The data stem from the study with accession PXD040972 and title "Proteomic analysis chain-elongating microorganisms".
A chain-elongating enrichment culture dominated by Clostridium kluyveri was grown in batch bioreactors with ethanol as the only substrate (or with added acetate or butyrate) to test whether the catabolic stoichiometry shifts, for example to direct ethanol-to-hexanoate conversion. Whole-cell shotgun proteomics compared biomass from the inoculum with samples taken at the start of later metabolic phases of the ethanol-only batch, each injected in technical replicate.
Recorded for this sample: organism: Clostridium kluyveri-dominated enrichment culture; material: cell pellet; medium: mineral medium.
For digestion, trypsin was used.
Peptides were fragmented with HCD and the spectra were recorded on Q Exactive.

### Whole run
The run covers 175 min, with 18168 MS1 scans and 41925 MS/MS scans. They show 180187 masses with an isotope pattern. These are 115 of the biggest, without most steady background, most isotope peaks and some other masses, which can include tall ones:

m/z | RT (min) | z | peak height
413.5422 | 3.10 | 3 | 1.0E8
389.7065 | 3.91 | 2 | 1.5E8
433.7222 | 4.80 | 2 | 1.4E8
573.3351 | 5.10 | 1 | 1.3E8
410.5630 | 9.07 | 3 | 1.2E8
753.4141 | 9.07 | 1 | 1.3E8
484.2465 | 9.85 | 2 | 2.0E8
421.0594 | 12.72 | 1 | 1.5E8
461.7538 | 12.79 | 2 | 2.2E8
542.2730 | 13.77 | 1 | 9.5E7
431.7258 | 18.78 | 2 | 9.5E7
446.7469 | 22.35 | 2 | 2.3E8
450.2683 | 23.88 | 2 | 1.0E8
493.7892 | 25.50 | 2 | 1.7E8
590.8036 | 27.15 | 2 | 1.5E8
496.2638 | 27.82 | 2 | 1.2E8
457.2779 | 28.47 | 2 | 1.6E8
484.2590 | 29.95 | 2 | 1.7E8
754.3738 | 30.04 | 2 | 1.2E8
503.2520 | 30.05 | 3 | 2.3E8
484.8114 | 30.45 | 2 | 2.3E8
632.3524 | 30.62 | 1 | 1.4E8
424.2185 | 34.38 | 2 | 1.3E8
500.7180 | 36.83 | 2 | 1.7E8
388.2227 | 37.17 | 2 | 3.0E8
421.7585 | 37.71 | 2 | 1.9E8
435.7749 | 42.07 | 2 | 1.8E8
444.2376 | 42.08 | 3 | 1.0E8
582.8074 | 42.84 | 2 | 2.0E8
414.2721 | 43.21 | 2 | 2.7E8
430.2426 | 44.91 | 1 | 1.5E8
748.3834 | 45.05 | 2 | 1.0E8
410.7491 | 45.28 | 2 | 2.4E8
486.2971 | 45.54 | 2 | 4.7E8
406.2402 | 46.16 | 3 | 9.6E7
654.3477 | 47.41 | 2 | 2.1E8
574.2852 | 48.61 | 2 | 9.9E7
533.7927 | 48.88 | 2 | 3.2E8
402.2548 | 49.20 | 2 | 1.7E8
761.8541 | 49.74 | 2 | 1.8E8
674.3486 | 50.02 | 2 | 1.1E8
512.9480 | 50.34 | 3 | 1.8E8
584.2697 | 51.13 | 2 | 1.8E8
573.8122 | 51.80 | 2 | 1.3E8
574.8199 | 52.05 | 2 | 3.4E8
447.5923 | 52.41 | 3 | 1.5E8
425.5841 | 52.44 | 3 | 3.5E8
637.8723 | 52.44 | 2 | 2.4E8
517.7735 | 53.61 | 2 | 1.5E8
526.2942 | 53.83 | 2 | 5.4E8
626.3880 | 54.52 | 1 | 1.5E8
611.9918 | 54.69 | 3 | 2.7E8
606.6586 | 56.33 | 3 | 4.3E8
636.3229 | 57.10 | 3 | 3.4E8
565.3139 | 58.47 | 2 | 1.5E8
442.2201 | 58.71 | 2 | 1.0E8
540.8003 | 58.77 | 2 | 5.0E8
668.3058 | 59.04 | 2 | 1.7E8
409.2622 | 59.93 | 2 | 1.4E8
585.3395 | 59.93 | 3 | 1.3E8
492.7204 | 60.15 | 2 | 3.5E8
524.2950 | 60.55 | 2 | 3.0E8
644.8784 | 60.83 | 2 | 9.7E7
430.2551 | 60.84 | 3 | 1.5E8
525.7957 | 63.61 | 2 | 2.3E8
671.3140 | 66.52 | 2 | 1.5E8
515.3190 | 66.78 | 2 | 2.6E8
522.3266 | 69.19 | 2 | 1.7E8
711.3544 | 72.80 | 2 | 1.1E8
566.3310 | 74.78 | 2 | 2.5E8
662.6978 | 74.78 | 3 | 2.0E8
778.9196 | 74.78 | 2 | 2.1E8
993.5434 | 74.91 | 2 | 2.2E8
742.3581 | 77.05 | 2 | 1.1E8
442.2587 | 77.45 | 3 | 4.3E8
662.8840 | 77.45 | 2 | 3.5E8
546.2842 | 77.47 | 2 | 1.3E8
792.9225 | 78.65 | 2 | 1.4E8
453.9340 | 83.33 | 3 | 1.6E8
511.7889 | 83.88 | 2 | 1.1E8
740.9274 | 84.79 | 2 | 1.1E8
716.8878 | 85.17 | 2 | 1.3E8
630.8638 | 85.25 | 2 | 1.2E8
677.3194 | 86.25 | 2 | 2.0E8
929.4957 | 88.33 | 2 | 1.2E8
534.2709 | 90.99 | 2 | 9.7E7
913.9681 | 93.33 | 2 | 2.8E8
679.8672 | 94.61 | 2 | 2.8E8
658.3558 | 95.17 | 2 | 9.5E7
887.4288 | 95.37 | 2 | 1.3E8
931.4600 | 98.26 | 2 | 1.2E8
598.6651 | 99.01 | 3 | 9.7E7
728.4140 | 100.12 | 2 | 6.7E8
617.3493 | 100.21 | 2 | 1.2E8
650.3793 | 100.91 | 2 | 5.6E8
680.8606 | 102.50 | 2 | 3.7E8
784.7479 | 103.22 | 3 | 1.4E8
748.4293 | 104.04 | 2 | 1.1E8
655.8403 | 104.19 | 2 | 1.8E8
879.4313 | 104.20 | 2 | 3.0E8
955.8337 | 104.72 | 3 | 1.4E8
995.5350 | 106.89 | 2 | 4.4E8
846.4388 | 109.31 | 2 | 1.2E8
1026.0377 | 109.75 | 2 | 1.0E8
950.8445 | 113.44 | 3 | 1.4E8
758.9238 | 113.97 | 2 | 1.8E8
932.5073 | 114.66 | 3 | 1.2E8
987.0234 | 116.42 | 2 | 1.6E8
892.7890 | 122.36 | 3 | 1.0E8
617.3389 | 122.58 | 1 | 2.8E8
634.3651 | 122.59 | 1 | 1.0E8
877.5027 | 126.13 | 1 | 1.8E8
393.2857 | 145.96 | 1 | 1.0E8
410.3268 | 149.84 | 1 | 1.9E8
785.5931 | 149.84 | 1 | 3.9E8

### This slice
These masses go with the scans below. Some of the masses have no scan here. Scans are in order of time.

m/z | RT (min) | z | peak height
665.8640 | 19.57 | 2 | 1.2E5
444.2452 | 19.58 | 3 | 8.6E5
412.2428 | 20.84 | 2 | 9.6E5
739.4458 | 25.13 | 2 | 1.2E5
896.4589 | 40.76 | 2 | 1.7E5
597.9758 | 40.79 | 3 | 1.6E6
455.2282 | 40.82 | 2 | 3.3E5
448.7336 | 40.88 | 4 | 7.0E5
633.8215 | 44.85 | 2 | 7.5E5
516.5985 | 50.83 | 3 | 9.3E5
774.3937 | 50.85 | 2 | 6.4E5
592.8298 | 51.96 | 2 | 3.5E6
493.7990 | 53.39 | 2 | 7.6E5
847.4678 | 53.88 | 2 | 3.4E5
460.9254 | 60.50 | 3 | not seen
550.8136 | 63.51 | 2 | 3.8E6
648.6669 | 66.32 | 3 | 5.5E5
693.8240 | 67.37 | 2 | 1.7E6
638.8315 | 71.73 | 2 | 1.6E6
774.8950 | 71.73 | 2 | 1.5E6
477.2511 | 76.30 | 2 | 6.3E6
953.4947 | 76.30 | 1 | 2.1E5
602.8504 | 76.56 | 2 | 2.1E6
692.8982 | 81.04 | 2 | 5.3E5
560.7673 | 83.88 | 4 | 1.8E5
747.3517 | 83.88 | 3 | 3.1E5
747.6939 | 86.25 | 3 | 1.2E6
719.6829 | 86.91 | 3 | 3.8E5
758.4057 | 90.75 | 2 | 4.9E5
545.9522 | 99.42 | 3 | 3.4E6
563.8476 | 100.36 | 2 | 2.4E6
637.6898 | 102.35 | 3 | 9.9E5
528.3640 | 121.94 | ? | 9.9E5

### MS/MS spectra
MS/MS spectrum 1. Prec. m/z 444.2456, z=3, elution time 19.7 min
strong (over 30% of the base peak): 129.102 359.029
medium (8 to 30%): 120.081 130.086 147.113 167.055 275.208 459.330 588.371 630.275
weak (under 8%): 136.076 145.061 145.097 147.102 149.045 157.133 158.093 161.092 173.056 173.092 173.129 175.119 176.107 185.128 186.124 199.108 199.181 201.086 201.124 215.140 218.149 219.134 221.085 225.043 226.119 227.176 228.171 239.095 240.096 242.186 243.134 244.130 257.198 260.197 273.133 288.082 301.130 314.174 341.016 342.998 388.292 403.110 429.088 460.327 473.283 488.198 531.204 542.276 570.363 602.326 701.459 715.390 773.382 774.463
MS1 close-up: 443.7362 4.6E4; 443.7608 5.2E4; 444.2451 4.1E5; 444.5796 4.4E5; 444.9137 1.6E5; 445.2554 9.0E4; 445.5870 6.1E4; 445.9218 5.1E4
Call: VKDGDDLEAIKK (99%)
Fragment matches: {"y1": 147.113, "y2": 275.208, "y3": 388.292, "y4": 459.330, "y5": 588.371, "y6": 701.459, "b2": 228.171, "b6": 630.275, "y1-H2O": 129.102, "y1-NH3": 130.086, "y2-H2O": 257.198, "y5-H2O": 570.363, "internal DGD": 288.082, "internal LEA": 314.174, "internal DGDD": 403.110}

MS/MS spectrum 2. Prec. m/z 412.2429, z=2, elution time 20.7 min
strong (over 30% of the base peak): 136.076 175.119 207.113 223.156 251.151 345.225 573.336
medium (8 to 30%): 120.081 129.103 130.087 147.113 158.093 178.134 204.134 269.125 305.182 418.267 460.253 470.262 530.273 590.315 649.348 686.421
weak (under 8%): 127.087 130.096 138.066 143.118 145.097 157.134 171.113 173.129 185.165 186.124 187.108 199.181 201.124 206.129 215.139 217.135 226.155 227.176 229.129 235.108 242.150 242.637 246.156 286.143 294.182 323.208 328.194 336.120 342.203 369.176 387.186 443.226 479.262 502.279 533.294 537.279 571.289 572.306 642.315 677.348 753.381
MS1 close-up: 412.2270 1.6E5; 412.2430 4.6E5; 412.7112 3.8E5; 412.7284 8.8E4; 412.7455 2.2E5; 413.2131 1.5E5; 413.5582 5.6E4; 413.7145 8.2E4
Call: HLIDVAR (99%)
Fragment matches: {"y1": 175.119, "y2": 246.156, "y3": 345.225, "y4": 460.253, "y5": 573.336, "y6": 686.421, "b2": 251.151, "b4": 479.262, "y1-NH3": 158.093, "y2-NH3": 229.129, "y4-NH3": 443.226, "a2": 223.156, "internal DVA": 286.143, "internal LID": 342.203}

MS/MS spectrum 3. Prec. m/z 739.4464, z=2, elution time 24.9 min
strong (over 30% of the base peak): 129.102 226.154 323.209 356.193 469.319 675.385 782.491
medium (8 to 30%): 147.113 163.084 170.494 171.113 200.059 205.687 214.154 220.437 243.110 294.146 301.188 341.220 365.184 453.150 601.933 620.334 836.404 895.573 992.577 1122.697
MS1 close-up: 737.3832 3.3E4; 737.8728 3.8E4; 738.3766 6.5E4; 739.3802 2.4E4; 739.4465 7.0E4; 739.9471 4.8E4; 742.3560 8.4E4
Call: IGGQLNLANKPPKK (90%)
Fragment matches: {"y1": 147.113, "y4": 469.319, "y7": 782.491, "y8": 895.573, "y10": 1122.697, "b2": 171.113, "b4": 356.193, "y1-H2O": 129.102, "internal GGQ": 243.110, "internal KPP": 323.209, "internal LNL": 341.220}

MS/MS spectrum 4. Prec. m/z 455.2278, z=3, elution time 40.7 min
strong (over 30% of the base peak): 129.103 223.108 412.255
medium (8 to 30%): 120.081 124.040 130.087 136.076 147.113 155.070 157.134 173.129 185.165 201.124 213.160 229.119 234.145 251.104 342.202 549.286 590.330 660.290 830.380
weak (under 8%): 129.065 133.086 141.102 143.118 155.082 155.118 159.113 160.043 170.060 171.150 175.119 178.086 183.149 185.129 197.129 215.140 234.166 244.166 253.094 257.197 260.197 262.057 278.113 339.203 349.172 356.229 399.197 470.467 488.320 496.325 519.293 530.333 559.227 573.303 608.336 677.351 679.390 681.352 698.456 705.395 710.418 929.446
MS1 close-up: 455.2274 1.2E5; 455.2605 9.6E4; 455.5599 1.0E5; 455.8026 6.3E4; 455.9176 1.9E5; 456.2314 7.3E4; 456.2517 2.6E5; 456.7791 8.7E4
Call: AISYVGITC(+57.02)HDK (90%)
Fragment matches: {"y1": 147.113, "y3": 399.197, "y4": 559.227, "y7": 830.380, "y8": 929.446, "b2": 185.129, "y1-H2O": 129.103, "y1-NH3": 130.087, "b6-H2O": 573.303, "a2": 157.134, "a3": 244.166, "Imm-Y": 136.076}

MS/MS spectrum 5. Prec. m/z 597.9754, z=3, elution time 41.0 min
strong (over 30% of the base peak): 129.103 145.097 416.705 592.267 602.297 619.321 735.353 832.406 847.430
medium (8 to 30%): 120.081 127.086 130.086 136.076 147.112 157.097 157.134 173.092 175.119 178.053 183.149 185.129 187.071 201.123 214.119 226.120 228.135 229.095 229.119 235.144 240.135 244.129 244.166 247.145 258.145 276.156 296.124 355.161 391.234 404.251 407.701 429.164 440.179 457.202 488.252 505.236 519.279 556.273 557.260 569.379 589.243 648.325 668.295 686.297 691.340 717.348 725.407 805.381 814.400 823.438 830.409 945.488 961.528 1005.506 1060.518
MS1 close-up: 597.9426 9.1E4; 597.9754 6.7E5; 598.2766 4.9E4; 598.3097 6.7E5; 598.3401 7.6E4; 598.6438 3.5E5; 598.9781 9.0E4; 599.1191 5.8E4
Call: KYVNNLDLPSEDKEK (99%)
Fragment matches: {"y1": 147.112, "y2": 276.156, "y3": 404.251, "y4": 519.279, "y5": 648.325, "y6": 735.353, "y7": 832.406, "y7²⁺": 416.705, "y8": 945.488, "y9": 1060.518, "b3": 391.234, "b5": 619.321, "b7": 847.430, "y1-H2O": 129.103, "y1-NH3": 130.086, "y2-H2O": 258.145, "y6-H2O": 717.348, "y7-H2O": 814.400, "y7-H2O²⁺": 407.701, "b4-NH3": 488.252, "b5-NH3": 602.297, "b7-NH3": 830.409, "internal LD-CO": 201.123, "internal VN": 214.119, "internal NL": 228.135, "internal NN": 229.095, "internal LD": 229.119, "internal DK": 244.129, "internal PSED": 429.164, "internal NNLD": 457.202, "internal PSEDK": 557.260, "internal PSEDKE": 686.297, "Imm-Y": 136.076}

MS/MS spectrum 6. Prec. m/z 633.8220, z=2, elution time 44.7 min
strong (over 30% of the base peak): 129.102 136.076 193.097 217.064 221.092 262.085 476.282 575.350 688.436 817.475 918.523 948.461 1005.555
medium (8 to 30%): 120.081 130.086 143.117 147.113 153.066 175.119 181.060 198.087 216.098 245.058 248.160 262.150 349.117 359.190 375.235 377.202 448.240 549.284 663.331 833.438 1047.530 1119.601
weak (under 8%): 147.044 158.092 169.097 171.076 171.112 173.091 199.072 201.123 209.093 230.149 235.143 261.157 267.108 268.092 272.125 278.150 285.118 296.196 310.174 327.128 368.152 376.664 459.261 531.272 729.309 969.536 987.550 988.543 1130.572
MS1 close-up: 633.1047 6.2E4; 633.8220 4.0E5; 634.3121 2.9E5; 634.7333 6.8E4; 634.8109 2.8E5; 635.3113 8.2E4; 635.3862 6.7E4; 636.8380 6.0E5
Call: M(+15.99)NSTELVTISR (99%)
Fragment matches: {"y1": 175.119, "y2": 262.150, "y3": 375.235, "y4": 476.282, "y5": 575.350, "y6": 688.436, "y7": 817.475, "y8": 918.523, "y9": 1005.555, "y10": 1119.601, "b2": 262.085, "b3": 349.117, "y1-NH3": 158.092, "y9-H2O": 987.550, "b2-CH4SO": 198.087, "b2-NH3": 245.058, "b3-CH4SO": 285.118}
Probable co-eluting peptide: GYVDGLNTAETK/2 at m/z 634.31, with y1 147.113, b2 221.092, y2 248.160, y3 377.202, y4 448.240, y5 549.284, y6 663.331, y8 833.438, y9 948.461, y10 1047.530

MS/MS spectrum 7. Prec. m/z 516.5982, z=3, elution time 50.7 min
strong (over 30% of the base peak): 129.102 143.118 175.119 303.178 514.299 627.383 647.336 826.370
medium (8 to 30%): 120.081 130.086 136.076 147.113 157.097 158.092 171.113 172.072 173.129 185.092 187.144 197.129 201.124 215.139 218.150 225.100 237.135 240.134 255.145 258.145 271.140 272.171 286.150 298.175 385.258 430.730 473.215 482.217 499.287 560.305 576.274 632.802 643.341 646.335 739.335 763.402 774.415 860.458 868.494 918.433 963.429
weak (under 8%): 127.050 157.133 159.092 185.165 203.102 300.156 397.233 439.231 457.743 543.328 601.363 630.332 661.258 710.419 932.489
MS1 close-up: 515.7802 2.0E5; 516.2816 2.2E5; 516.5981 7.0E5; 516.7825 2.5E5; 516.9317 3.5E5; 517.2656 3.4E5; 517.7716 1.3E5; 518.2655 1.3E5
Call: GLITTVHSYTGDQR (99%)
Fragment matches: {"y1": 175.119, "y2": 303.178, "y5": 576.274, "y6": 739.335, "y7": 826.370, "y8": 963.429, "y8²⁺": 482.217, "y11²⁺": 632.802, "b2": 171.113, "y1-NH3": 158.092, "y2-NH3": 286.150, "y8-H2O²⁺": 473.215, "a2": 143.118, "internal TTVH": 439.231, "Imm-Y": 136.076}

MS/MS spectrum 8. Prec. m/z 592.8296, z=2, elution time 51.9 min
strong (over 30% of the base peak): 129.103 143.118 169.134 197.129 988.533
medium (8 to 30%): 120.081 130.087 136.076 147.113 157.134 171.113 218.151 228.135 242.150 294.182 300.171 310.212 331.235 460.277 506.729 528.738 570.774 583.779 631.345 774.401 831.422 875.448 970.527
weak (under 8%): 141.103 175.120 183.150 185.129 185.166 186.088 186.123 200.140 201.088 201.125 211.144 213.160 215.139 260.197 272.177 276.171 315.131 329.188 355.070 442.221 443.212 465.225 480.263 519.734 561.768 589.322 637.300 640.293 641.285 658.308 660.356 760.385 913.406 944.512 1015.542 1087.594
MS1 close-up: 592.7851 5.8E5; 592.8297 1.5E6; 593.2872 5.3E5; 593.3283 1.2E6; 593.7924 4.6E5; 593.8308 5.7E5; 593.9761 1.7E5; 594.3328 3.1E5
Call: PVLTNAEELAK (99%)
Fragment matches: {"y1": 147.113, "y2": 218.151, "y3": 331.235, "y4": 460.277, "y5": 589.322, "y6": 660.356, "y7": 774.401, "y8": 875.448, "y9": 988.533, "y10": 1087.594, "b2": 197.129, "b3": 310.212, "y1-H2O": 129.103, "y1-NH3": 130.087, "y2-H2O": 200.140, "y2-NH3": 201.125, "y9-H2O": 970.527, "a2": 169.134, "internal LA-CO": 157.134, "internal LA": 185.129, "internal VL-CO": 185.166, "internal NA": 186.088, "internal AE": 201.088, "internal VL": 213.160, "internal LT": 215.139, "internal NAE": 315.131, "internal AEEL": 443.212}

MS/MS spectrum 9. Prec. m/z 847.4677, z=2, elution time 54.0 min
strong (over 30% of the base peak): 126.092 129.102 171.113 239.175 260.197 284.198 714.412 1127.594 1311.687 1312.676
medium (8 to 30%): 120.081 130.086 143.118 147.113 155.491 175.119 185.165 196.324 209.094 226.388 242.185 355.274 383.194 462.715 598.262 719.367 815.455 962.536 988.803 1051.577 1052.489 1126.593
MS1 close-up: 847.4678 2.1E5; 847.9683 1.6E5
Call: VAIVPDHFTPNKDIK (99%)
Fragment matches: {"y1": 147.113, "y2": 260.197, "y6": 714.412, "y7": 815.455, "y8": 962.536, "y11": 1311.687, "b2": 171.113, "b3": 284.198, "y1-H2O": 129.102, "y1-NH3": 130.086, "y2-H2O": 242.185, "a2": 143.118, "internal PDHFT": 598.262, "Imm-F": 120.081}

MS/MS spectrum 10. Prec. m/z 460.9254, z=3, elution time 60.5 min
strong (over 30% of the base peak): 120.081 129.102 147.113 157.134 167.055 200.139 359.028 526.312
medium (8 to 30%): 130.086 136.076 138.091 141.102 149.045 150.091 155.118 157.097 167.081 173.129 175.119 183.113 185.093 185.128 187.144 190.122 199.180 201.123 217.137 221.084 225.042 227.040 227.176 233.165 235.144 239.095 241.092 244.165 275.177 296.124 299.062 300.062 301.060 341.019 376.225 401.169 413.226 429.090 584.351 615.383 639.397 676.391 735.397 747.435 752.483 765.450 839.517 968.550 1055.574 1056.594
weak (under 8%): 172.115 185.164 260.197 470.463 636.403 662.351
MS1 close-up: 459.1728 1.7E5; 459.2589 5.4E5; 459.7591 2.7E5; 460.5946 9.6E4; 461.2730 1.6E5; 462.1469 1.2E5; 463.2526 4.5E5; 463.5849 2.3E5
Call: NLPSESLIITHR via the M+1 peak (98%)
Fragment matches: {"y1": 175.119, "y3": 413.226, "y4": 526.312, "y5": 639.397, "y6": 752.483, "y7": 839.517, "y8": 968.550, "y9": 1055.574, "a2": 200.139}

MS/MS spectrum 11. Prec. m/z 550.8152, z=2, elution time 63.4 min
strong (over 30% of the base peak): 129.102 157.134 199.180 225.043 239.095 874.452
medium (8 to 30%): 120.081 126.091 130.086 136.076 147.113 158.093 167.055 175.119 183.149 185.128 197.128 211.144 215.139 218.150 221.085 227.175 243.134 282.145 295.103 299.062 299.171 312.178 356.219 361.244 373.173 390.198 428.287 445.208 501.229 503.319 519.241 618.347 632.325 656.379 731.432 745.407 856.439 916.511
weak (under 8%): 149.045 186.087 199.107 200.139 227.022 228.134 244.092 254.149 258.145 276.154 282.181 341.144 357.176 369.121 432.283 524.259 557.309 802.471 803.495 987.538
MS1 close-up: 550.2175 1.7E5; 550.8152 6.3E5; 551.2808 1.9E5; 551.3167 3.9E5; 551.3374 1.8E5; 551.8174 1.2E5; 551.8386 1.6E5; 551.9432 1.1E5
Call: IIELLENEK (99%)
Fragment matches: {"y1": 147.113, "y2": 276.154, "y3": 390.198, "y4": 519.241, "y5": 632.325, "y6": 745.407, "y7": 874.452, "y8": 987.538, "b2": 227.175, "b3": 356.219, "y1-H2O": 129.102, "y1-NH3": 130.086, "y2-H2O": 258.145, "y3-NH3": 373.173, "y4-H2O": 501.229, "y7-H2O": 856.439, "a2": 199.180, "internal LEN": 357.176}

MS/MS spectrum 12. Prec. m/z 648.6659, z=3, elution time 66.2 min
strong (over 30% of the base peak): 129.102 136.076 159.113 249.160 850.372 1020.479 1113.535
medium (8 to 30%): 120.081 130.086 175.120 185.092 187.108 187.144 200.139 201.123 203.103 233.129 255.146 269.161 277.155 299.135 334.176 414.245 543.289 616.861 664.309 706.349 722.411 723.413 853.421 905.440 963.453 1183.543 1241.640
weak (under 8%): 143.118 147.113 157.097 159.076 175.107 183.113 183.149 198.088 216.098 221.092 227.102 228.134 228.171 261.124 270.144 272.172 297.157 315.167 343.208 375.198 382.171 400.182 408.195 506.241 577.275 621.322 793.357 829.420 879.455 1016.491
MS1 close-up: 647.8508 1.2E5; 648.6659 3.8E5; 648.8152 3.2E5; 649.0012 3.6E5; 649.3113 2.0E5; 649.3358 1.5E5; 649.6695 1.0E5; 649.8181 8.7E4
Call: SVTTGGTVKPYFYEAAPR (99%)
Fragment matches: {"y1": 175.120, "y2": 272.172, "y3": 343.208, "y4": 414.245, "y5": 543.289, "y6": 706.349, "y7": 853.421, "y8": 1016.491, "y9": 1113.535, "y10": 1241.640, "y10²⁺": 621.322, "y16²⁺": 879.455, "b2": 187.108, "y2-NH3": 255.146, "b3-H2O": 270.144, "a2": 159.113, "internal TG": 159.076, "internal TT-CO": 175.107, "internal VT-H2O": 183.113, "internal TT-H2O": 185.092, "internal TGG-H2O": 198.088, "internal VT": 201.123, "internal TT": 203.103, "internal TGG": 216.098, "internal VK": 228.171, "internal PY-CO": 233.129, "internal PY": 261.124, "internal GGTV": 315.167, "internal PYF": 408.195, "Imm-F": 120.081, "Imm-Y": 136.076}

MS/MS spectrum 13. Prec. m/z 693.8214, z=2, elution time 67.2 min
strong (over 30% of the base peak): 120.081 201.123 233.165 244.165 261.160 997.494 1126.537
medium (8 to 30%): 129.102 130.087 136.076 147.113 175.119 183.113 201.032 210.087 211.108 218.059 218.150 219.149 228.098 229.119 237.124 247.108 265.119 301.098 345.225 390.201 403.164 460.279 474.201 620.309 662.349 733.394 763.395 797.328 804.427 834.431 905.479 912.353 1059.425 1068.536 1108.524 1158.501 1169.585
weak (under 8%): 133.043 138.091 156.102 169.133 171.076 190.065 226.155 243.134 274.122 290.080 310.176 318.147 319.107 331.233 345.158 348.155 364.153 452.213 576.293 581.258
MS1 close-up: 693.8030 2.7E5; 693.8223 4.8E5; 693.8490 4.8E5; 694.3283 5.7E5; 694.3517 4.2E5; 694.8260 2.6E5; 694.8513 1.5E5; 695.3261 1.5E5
Call: GC(+57.02)TYTALC(+57.02)EIAK (99%)
Fragment matches: {"y1": 147.113, "y2": 218.150, "y3": 331.233, "y4": 460.279, "y5": 620.309, "y6": 733.394, "y7": 804.427, "y8": 905.479, "y9": 1068.536, "y10": 1169.585, "b2": 218.059, "b3": 319.107, "y1-H2O": 129.102, "y1-NH3": 130.087, "y2-NH3": 201.123, "y10-H2O²⁺": 576.293, "b3-H2O": 301.098, "a2": 190.065, "internal ALC(+57.02)": 345.158, "internal LC(+57.02)E": 403.164, "internal ALC(+57.02)E": 474.201, "Imm-C(cam)": 133.043, "Imm-Y": 136.076}

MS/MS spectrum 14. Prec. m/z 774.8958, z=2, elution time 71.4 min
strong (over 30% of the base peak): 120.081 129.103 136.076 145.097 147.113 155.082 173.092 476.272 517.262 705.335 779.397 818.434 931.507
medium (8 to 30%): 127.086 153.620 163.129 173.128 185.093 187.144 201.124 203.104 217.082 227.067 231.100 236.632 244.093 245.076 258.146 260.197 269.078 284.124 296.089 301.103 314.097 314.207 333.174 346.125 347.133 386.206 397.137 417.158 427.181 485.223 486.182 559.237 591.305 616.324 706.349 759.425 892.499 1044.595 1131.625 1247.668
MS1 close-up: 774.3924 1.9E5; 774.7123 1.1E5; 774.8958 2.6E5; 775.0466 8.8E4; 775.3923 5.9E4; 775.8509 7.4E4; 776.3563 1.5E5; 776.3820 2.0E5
Call: ATEDSIIINDSEIK via the M+1 peak (99%)
Fragment matches: {"y1": 147.113, "y2": 260.197, "y4": 476.272, "y5": 591.305, "y6": 705.335, "y7": 818.434, "y8": 931.507, "y9": 1044.595, "y10": 1131.625, "b2": 173.092, "b4": 417.158, "y1-H2O": 129.103, "b2-H2O": 155.082, "b3-H2O": 284.124, "b5-H2O": 486.182, "a2": 145.097, "internal SI-CO": 173.128, "internal SI": 201.124, "internal SE": 217.082, "internal ED-H2O": 227.067, "internal ED": 245.076, "internal SII": 314.207, "internal TED": 346.125}

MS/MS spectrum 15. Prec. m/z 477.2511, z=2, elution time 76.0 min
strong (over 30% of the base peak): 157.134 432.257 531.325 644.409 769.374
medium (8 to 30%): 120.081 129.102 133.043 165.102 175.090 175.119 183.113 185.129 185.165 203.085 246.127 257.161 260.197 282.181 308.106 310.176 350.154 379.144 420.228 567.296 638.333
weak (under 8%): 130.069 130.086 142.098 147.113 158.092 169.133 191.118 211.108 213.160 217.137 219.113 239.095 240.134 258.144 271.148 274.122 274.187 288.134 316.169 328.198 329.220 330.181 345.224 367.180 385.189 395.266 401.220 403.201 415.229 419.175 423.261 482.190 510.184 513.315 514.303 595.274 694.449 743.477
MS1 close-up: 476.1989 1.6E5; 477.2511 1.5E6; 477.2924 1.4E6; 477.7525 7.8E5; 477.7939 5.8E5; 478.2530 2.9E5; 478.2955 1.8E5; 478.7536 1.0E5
Call: AIMAFC(+57.02)LK (99%)
Fragment matches: {"y1": 147.113, "y2": 260.197, "y3": 420.228, "y4": 567.296, "y5": 638.333, "y6": 769.374, "y6²⁺": 385.189, "b2": 185.129, "b3": 316.169, "y1-H2O": 129.102, "y1-NH3": 130.086, "y3-NH3": 403.201, "a2": 157.134, "internal MAF": 350.154, "internal AFC(+57.02)": 379.144, "internal MAFC(+57.02)": 510.184, "Imm-F": 120.081, "Imm-C(cam)": 133.043}

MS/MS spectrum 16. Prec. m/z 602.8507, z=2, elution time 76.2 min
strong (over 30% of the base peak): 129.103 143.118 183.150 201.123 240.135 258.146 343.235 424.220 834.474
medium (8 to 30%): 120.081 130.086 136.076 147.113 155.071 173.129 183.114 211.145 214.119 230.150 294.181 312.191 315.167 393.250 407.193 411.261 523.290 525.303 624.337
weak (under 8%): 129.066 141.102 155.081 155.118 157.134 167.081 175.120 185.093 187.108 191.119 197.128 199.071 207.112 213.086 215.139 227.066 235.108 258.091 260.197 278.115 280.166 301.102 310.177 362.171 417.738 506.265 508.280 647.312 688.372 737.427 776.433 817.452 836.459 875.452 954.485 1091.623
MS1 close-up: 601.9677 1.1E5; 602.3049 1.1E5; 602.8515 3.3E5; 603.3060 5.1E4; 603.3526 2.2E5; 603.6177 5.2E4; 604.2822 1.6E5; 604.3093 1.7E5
Call: ISGIPITVNYK (99%)
Fragment matches: {"y1": 147.113, "y2": 310.177, "y3": 424.220, "y4": 523.290, "y5": 624.337, "y6": 737.427, "y7": 834.474, "y7²⁺": 417.738, "y10": 1091.623, "b2": 201.123, "b3": 258.146, "y1-H2O": 129.103, "y1-NH3": 130.086, "y3-NH3": 407.193, "y4-NH3": 506.265, "y7-NH3": 817.452, "b2-H2O": 183.114, "b3-H2O": 240.135, "a2": 173.129, "a3": 230.150, "internal IP-CO": 183.150, "internal IT-H2O": 197.128, "internal IP": 211.145, "internal VN": 214.119, "internal IT": 215.139, "internal NY": 278.115, "internal PIT-H2O": 294.181, "internal PIT": 312.191, "internal TVN": 315.167, "internal PITV": 411.261, "internal PITVN": 525.303, "internal PITVNY": 688.372, "Imm-Y": 136.076}

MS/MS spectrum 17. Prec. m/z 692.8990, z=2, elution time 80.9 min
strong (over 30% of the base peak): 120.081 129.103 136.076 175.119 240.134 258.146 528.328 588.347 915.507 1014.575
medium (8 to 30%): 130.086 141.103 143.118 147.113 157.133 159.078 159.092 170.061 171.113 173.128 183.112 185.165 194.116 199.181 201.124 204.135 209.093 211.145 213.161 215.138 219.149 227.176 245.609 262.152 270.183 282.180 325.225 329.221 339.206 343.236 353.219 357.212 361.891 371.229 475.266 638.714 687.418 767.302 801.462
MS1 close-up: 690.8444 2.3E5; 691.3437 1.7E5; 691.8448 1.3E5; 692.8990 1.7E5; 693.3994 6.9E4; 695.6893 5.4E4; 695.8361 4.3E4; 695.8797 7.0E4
Call: IGSLVNNVINVSR (99%)
Fragment matches: {"y1": 175.119, "y2": 262.152, "y4": 475.266, "y5": 588.347, "y6": 687.418, "y7": 801.462, "y8": 915.507, "y9": 1014.575, "b2": 171.113, "b3": 258.146, "b4": 371.229, "b3-H2O": 240.134, "b4-H2O": 353.219, "a2": 143.118, "a4": 343.236, "internal SL-CO": 173.128, "internal SL-H2O": 183.112, "internal LV-CO": 185.165, "internal SL": 201.124, "internal LV": 213.161, "internal GSLV": 357.212}

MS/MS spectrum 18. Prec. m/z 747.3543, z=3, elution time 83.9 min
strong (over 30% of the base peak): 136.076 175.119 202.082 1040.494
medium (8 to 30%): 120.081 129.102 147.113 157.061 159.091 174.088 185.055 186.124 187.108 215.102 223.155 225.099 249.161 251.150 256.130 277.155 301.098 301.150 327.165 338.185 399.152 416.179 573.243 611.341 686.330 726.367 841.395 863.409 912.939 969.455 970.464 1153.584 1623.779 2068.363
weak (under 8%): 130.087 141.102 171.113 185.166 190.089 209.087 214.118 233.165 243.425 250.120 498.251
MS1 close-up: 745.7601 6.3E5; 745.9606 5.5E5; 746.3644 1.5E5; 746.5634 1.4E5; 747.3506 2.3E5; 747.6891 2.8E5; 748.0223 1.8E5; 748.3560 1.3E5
Call: SNVDVANYSHIAQN(+0.98)DLWHR (99%)
Fragment matches: {"y1": 175.119, "y3": 498.251, "y4": 611.341, "y5": 726.367, "y6": 841.395, "y7": 969.455, "y8": 1040.494, "y9": 1153.584, "y14²⁺": 863.409, "y15²⁺": 912.939, "y16²⁺": 970.464, "b2": 202.082, "b3": 301.150, "b4": 416.179, "b2-NH3": 185.055, "b4-NH3": 399.152, "a2": 174.088, "internal VA": 171.113, "internal NV-CO": 186.124, "internal VD-CO": 187.108, "internal NV": 214.118, "internal VD": 215.102, "internal HI-CO": 223.155, "internal SH": 225.099, "internal HI": 251.150, "internal SHI": 338.185, "Imm-Y": 136.076, "Imm-W": 159.091}

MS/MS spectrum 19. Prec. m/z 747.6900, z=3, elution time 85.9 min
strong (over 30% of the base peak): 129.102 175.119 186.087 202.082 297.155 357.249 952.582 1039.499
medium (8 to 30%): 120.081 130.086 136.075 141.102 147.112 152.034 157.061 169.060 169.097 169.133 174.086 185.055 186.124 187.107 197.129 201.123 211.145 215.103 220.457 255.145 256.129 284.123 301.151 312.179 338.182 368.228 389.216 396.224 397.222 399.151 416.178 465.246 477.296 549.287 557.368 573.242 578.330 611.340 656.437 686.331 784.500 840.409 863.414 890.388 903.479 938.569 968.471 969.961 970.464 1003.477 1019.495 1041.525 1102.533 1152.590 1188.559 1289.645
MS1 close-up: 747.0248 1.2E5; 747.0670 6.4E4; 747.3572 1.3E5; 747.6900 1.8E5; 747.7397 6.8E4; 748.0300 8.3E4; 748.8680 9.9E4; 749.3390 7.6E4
Call: SNVDVAN(+0.98)YSHIAQNDLWHR via the M+1 peak (50%); alternatively SNVDVANYSHIAQNDLWHR via the M+2 peak (40%)
The extra dalton could be deamidation or an isotope peak.
Fragment matches, taking the likeliest candidate: {"y1": 175.119, "y2": 312.179, "y4": 611.340, "y6": 840.409, "y7": 968.471, "y8": 1039.499, "y9": 1152.590, "y10": 1289.645, "y14²⁺": 863.414, "y16²⁺": 970.464, "b2": 202.082, "b3": 301.151, "b4": 416.178, "b2-NH3": 185.055, "b3-NH3": 284.123, "b4-NH3": 399.151, "a2": 174.086, "internal SHI": 338.182, "Imm-Y": 136.075}

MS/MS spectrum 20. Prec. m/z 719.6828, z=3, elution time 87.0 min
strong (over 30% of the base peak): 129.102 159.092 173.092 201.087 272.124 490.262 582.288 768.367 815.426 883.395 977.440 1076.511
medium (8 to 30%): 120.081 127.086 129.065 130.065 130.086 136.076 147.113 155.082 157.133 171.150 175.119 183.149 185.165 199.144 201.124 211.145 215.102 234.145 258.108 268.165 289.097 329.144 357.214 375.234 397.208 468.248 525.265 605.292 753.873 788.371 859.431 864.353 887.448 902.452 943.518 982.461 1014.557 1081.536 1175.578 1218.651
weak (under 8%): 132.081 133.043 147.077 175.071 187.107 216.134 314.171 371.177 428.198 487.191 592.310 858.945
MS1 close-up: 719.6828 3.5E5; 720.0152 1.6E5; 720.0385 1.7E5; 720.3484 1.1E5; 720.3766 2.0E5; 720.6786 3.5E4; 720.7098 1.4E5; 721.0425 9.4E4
Call: SSTSEDKELVVVDWGGAYSK (99%)
Fragment matches: {"y1": 147.113, "y2": 234.145, "y3": 397.208, "y4": 468.248, "y5": 525.265, "y6": 582.288, "y7": 768.367, "y8": 883.395, "y9": 982.461, "y10": 1081.536, "b2": 175.071, "b8": 864.353, "b9": 977.440, "b10": 1076.511, "b11": 1175.578, "b14²⁺": 788.371, "y1-H2O": 129.102, "y1-NH3": 130.086, "y2-H2O": 216.134, "b3-H2O": 258.108, "a2": 147.077, "internal VVD": 314.171, "Imm-Y": 136.076, "Imm-W": 159.092}

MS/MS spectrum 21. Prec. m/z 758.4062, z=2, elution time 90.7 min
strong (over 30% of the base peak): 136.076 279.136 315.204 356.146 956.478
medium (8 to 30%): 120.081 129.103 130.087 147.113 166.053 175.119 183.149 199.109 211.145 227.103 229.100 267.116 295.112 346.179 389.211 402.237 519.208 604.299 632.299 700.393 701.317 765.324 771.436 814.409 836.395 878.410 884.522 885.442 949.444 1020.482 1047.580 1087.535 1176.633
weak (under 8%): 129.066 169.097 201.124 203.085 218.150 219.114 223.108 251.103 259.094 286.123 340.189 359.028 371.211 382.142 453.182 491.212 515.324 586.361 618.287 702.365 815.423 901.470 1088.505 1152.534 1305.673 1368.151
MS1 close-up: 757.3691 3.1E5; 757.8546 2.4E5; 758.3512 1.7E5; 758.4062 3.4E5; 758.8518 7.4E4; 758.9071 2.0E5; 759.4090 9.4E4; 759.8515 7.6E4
Call: LPEEYIANALSPAK (99%)
Fragment matches: {"y1": 147.113, "y2": 218.150, "y3": 315.204, "y4": 402.237, "y5": 515.324, "y6": 586.361, "y7": 700.393, "y8": 771.436, "y9": 884.522, "y10": 1047.580, "y11": 1176.633, "y12": 1305.673, "b2": 211.145, "b3": 340.189, "b5": 632.299, "y1-H2O": 129.103, "y1-NH3": 130.087, "y2-NH3": 201.124, "a2": 183.149, "a5": 604.299, "internal PEE": 356.146, "internal PEEY": 519.208, "Imm-Y": 136.076}

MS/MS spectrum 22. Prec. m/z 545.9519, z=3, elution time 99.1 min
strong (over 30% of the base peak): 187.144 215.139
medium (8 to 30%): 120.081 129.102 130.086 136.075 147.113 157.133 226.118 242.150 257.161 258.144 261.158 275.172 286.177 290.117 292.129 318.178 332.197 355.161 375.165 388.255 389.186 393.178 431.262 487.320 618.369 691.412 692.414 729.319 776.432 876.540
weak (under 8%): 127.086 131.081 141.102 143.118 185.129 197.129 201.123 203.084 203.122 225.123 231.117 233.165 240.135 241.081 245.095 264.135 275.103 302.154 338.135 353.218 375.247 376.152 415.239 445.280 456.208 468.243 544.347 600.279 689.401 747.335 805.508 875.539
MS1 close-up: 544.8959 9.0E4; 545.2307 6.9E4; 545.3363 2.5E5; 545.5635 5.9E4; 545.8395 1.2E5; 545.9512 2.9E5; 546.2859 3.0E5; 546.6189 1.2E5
Call: QYTPQEISAMVLQK (99%)
Fragment matches: {"y1": 147.113, "y2": 275.172, "y3": 388.255, "y4": 487.320, "y5": 618.369, "y6": 689.401, "y7": 776.432, "b2": 292.129, "b3": 393.178, "b6": 747.335, "y1-H2O": 129.102, "y1-NH3": 130.086, "y2-H2O": 257.161, "y2-NH3": 258.144, "b2-NH3": 275.103, "b3-H2O": 375.165, "b3-NH3": 376.152, "b5-H2O": 600.279, "b6-H2O": 729.319, "a2": 264.135, "internal SAM": 290.117, "internal AMV": 302.154, "internal PQE": 355.161, "internal SAMV": 389.186, "internal AMVL": 415.239, "internal TPQE": 456.208, "internal PQEI": 468.243, "Imm-Y": 136.075}
Probable co-eluting peptide: TLALFIIGNK/2 at m/z 545.34, with b2 215.139, y2 261.158, b3 286.177, y3 318.178, y4 431.262, y5 544.347, y6 691.412, y8 875.539

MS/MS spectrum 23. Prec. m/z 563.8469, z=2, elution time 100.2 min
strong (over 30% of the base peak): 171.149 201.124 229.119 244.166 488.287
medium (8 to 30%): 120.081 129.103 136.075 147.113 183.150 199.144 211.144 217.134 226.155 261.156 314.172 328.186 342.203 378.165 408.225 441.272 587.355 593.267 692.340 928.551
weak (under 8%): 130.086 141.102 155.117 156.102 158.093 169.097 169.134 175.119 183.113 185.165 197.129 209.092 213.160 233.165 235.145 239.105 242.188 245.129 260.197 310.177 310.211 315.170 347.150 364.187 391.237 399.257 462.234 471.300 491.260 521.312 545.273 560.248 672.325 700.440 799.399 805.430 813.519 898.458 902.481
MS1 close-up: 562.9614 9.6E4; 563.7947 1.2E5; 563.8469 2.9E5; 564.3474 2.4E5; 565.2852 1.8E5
Call: VVDLLVPFPK (99%)
Fragment matches: {"y1": 147.113, "y2": 244.166, "y3": 391.237, "y4": 488.287, "y5": 587.355, "y6": 700.440, "y7": 813.519, "y8": 928.551, "b2": 199.144, "b3": 314.172, "y1-H2O": 129.103, "y1-NH3": 130.086, "y2-H2O": 226.155, "a2": 171.149, "internal VP-CO": 169.134, "internal LV-CO": 185.165, "internal VP": 197.129, "internal DL-CO": 201.124, "internal LV": 213.160, "internal PF-CO": 217.134, "internal DL": 229.119, "internal PF": 245.129, "internal LVP": 310.211, "internal VDL": 328.186, "internal DLL": 342.203, "internal VDLL": 441.272, "Imm-F": 120.081}

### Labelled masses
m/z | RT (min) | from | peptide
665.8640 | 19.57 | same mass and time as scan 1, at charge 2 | VKDGDDLEAIKK
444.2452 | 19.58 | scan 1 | VKDGDDLEAIKK
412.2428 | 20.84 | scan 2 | HLIDVAR
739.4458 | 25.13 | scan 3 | IGGQLNLANKPPKK
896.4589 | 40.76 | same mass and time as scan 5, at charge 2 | KYVNNLDLPSEDKEK
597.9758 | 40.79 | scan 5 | KYVNNLDLPSEDKEK
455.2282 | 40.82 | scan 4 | AISYVGITC(+57.02)HDK
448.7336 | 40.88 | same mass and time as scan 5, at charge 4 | KYVNNLDLPSEDKEK
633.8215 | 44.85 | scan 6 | M(+15.99)NSTELVTISR
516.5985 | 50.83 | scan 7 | GLITTVHSYTGDQR
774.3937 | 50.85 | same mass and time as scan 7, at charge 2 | GLITTVHSYTGDQR
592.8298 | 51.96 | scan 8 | PVLTNAEELAK
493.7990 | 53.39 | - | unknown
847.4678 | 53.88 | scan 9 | VAIVPDHFTPNKDIK
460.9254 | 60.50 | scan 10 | NLPSESLIITHR via the M+1 peak
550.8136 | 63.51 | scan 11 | IIELLENEK
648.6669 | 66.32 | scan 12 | SVTTGGTVKPYFYEAAPR
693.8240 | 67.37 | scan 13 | GC(+57.02)TYTALC(+57.02)EIAK
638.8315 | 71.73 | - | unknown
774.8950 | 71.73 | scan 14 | ATEDSIIINDSEIK via the M+1 peak
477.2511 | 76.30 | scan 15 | AIMAFC(+57.02)LK
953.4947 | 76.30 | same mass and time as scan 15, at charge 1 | AIMAFC(+57.02)LK
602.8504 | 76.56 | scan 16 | ISGIPITVNYK
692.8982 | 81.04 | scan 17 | IGSLVNNVINVSR
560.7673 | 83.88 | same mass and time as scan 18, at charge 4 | SNVDVANYSHIAQN(+0.98)DLWHR
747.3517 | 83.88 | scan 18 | SNVDVANYSHIAQN(+0.98)DLWHR
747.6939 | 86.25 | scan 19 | SNVDVAN(+0.98)YSHIAQNDLWHR via the M+1 peak (uncertain)
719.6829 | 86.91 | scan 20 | SSTSEDKELVVVDWGGAYSK
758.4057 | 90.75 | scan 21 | LPEEYIANALSPAK
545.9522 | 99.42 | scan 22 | QYTPQEISAMVLQK
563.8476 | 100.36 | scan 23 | VVDLLVPFPK
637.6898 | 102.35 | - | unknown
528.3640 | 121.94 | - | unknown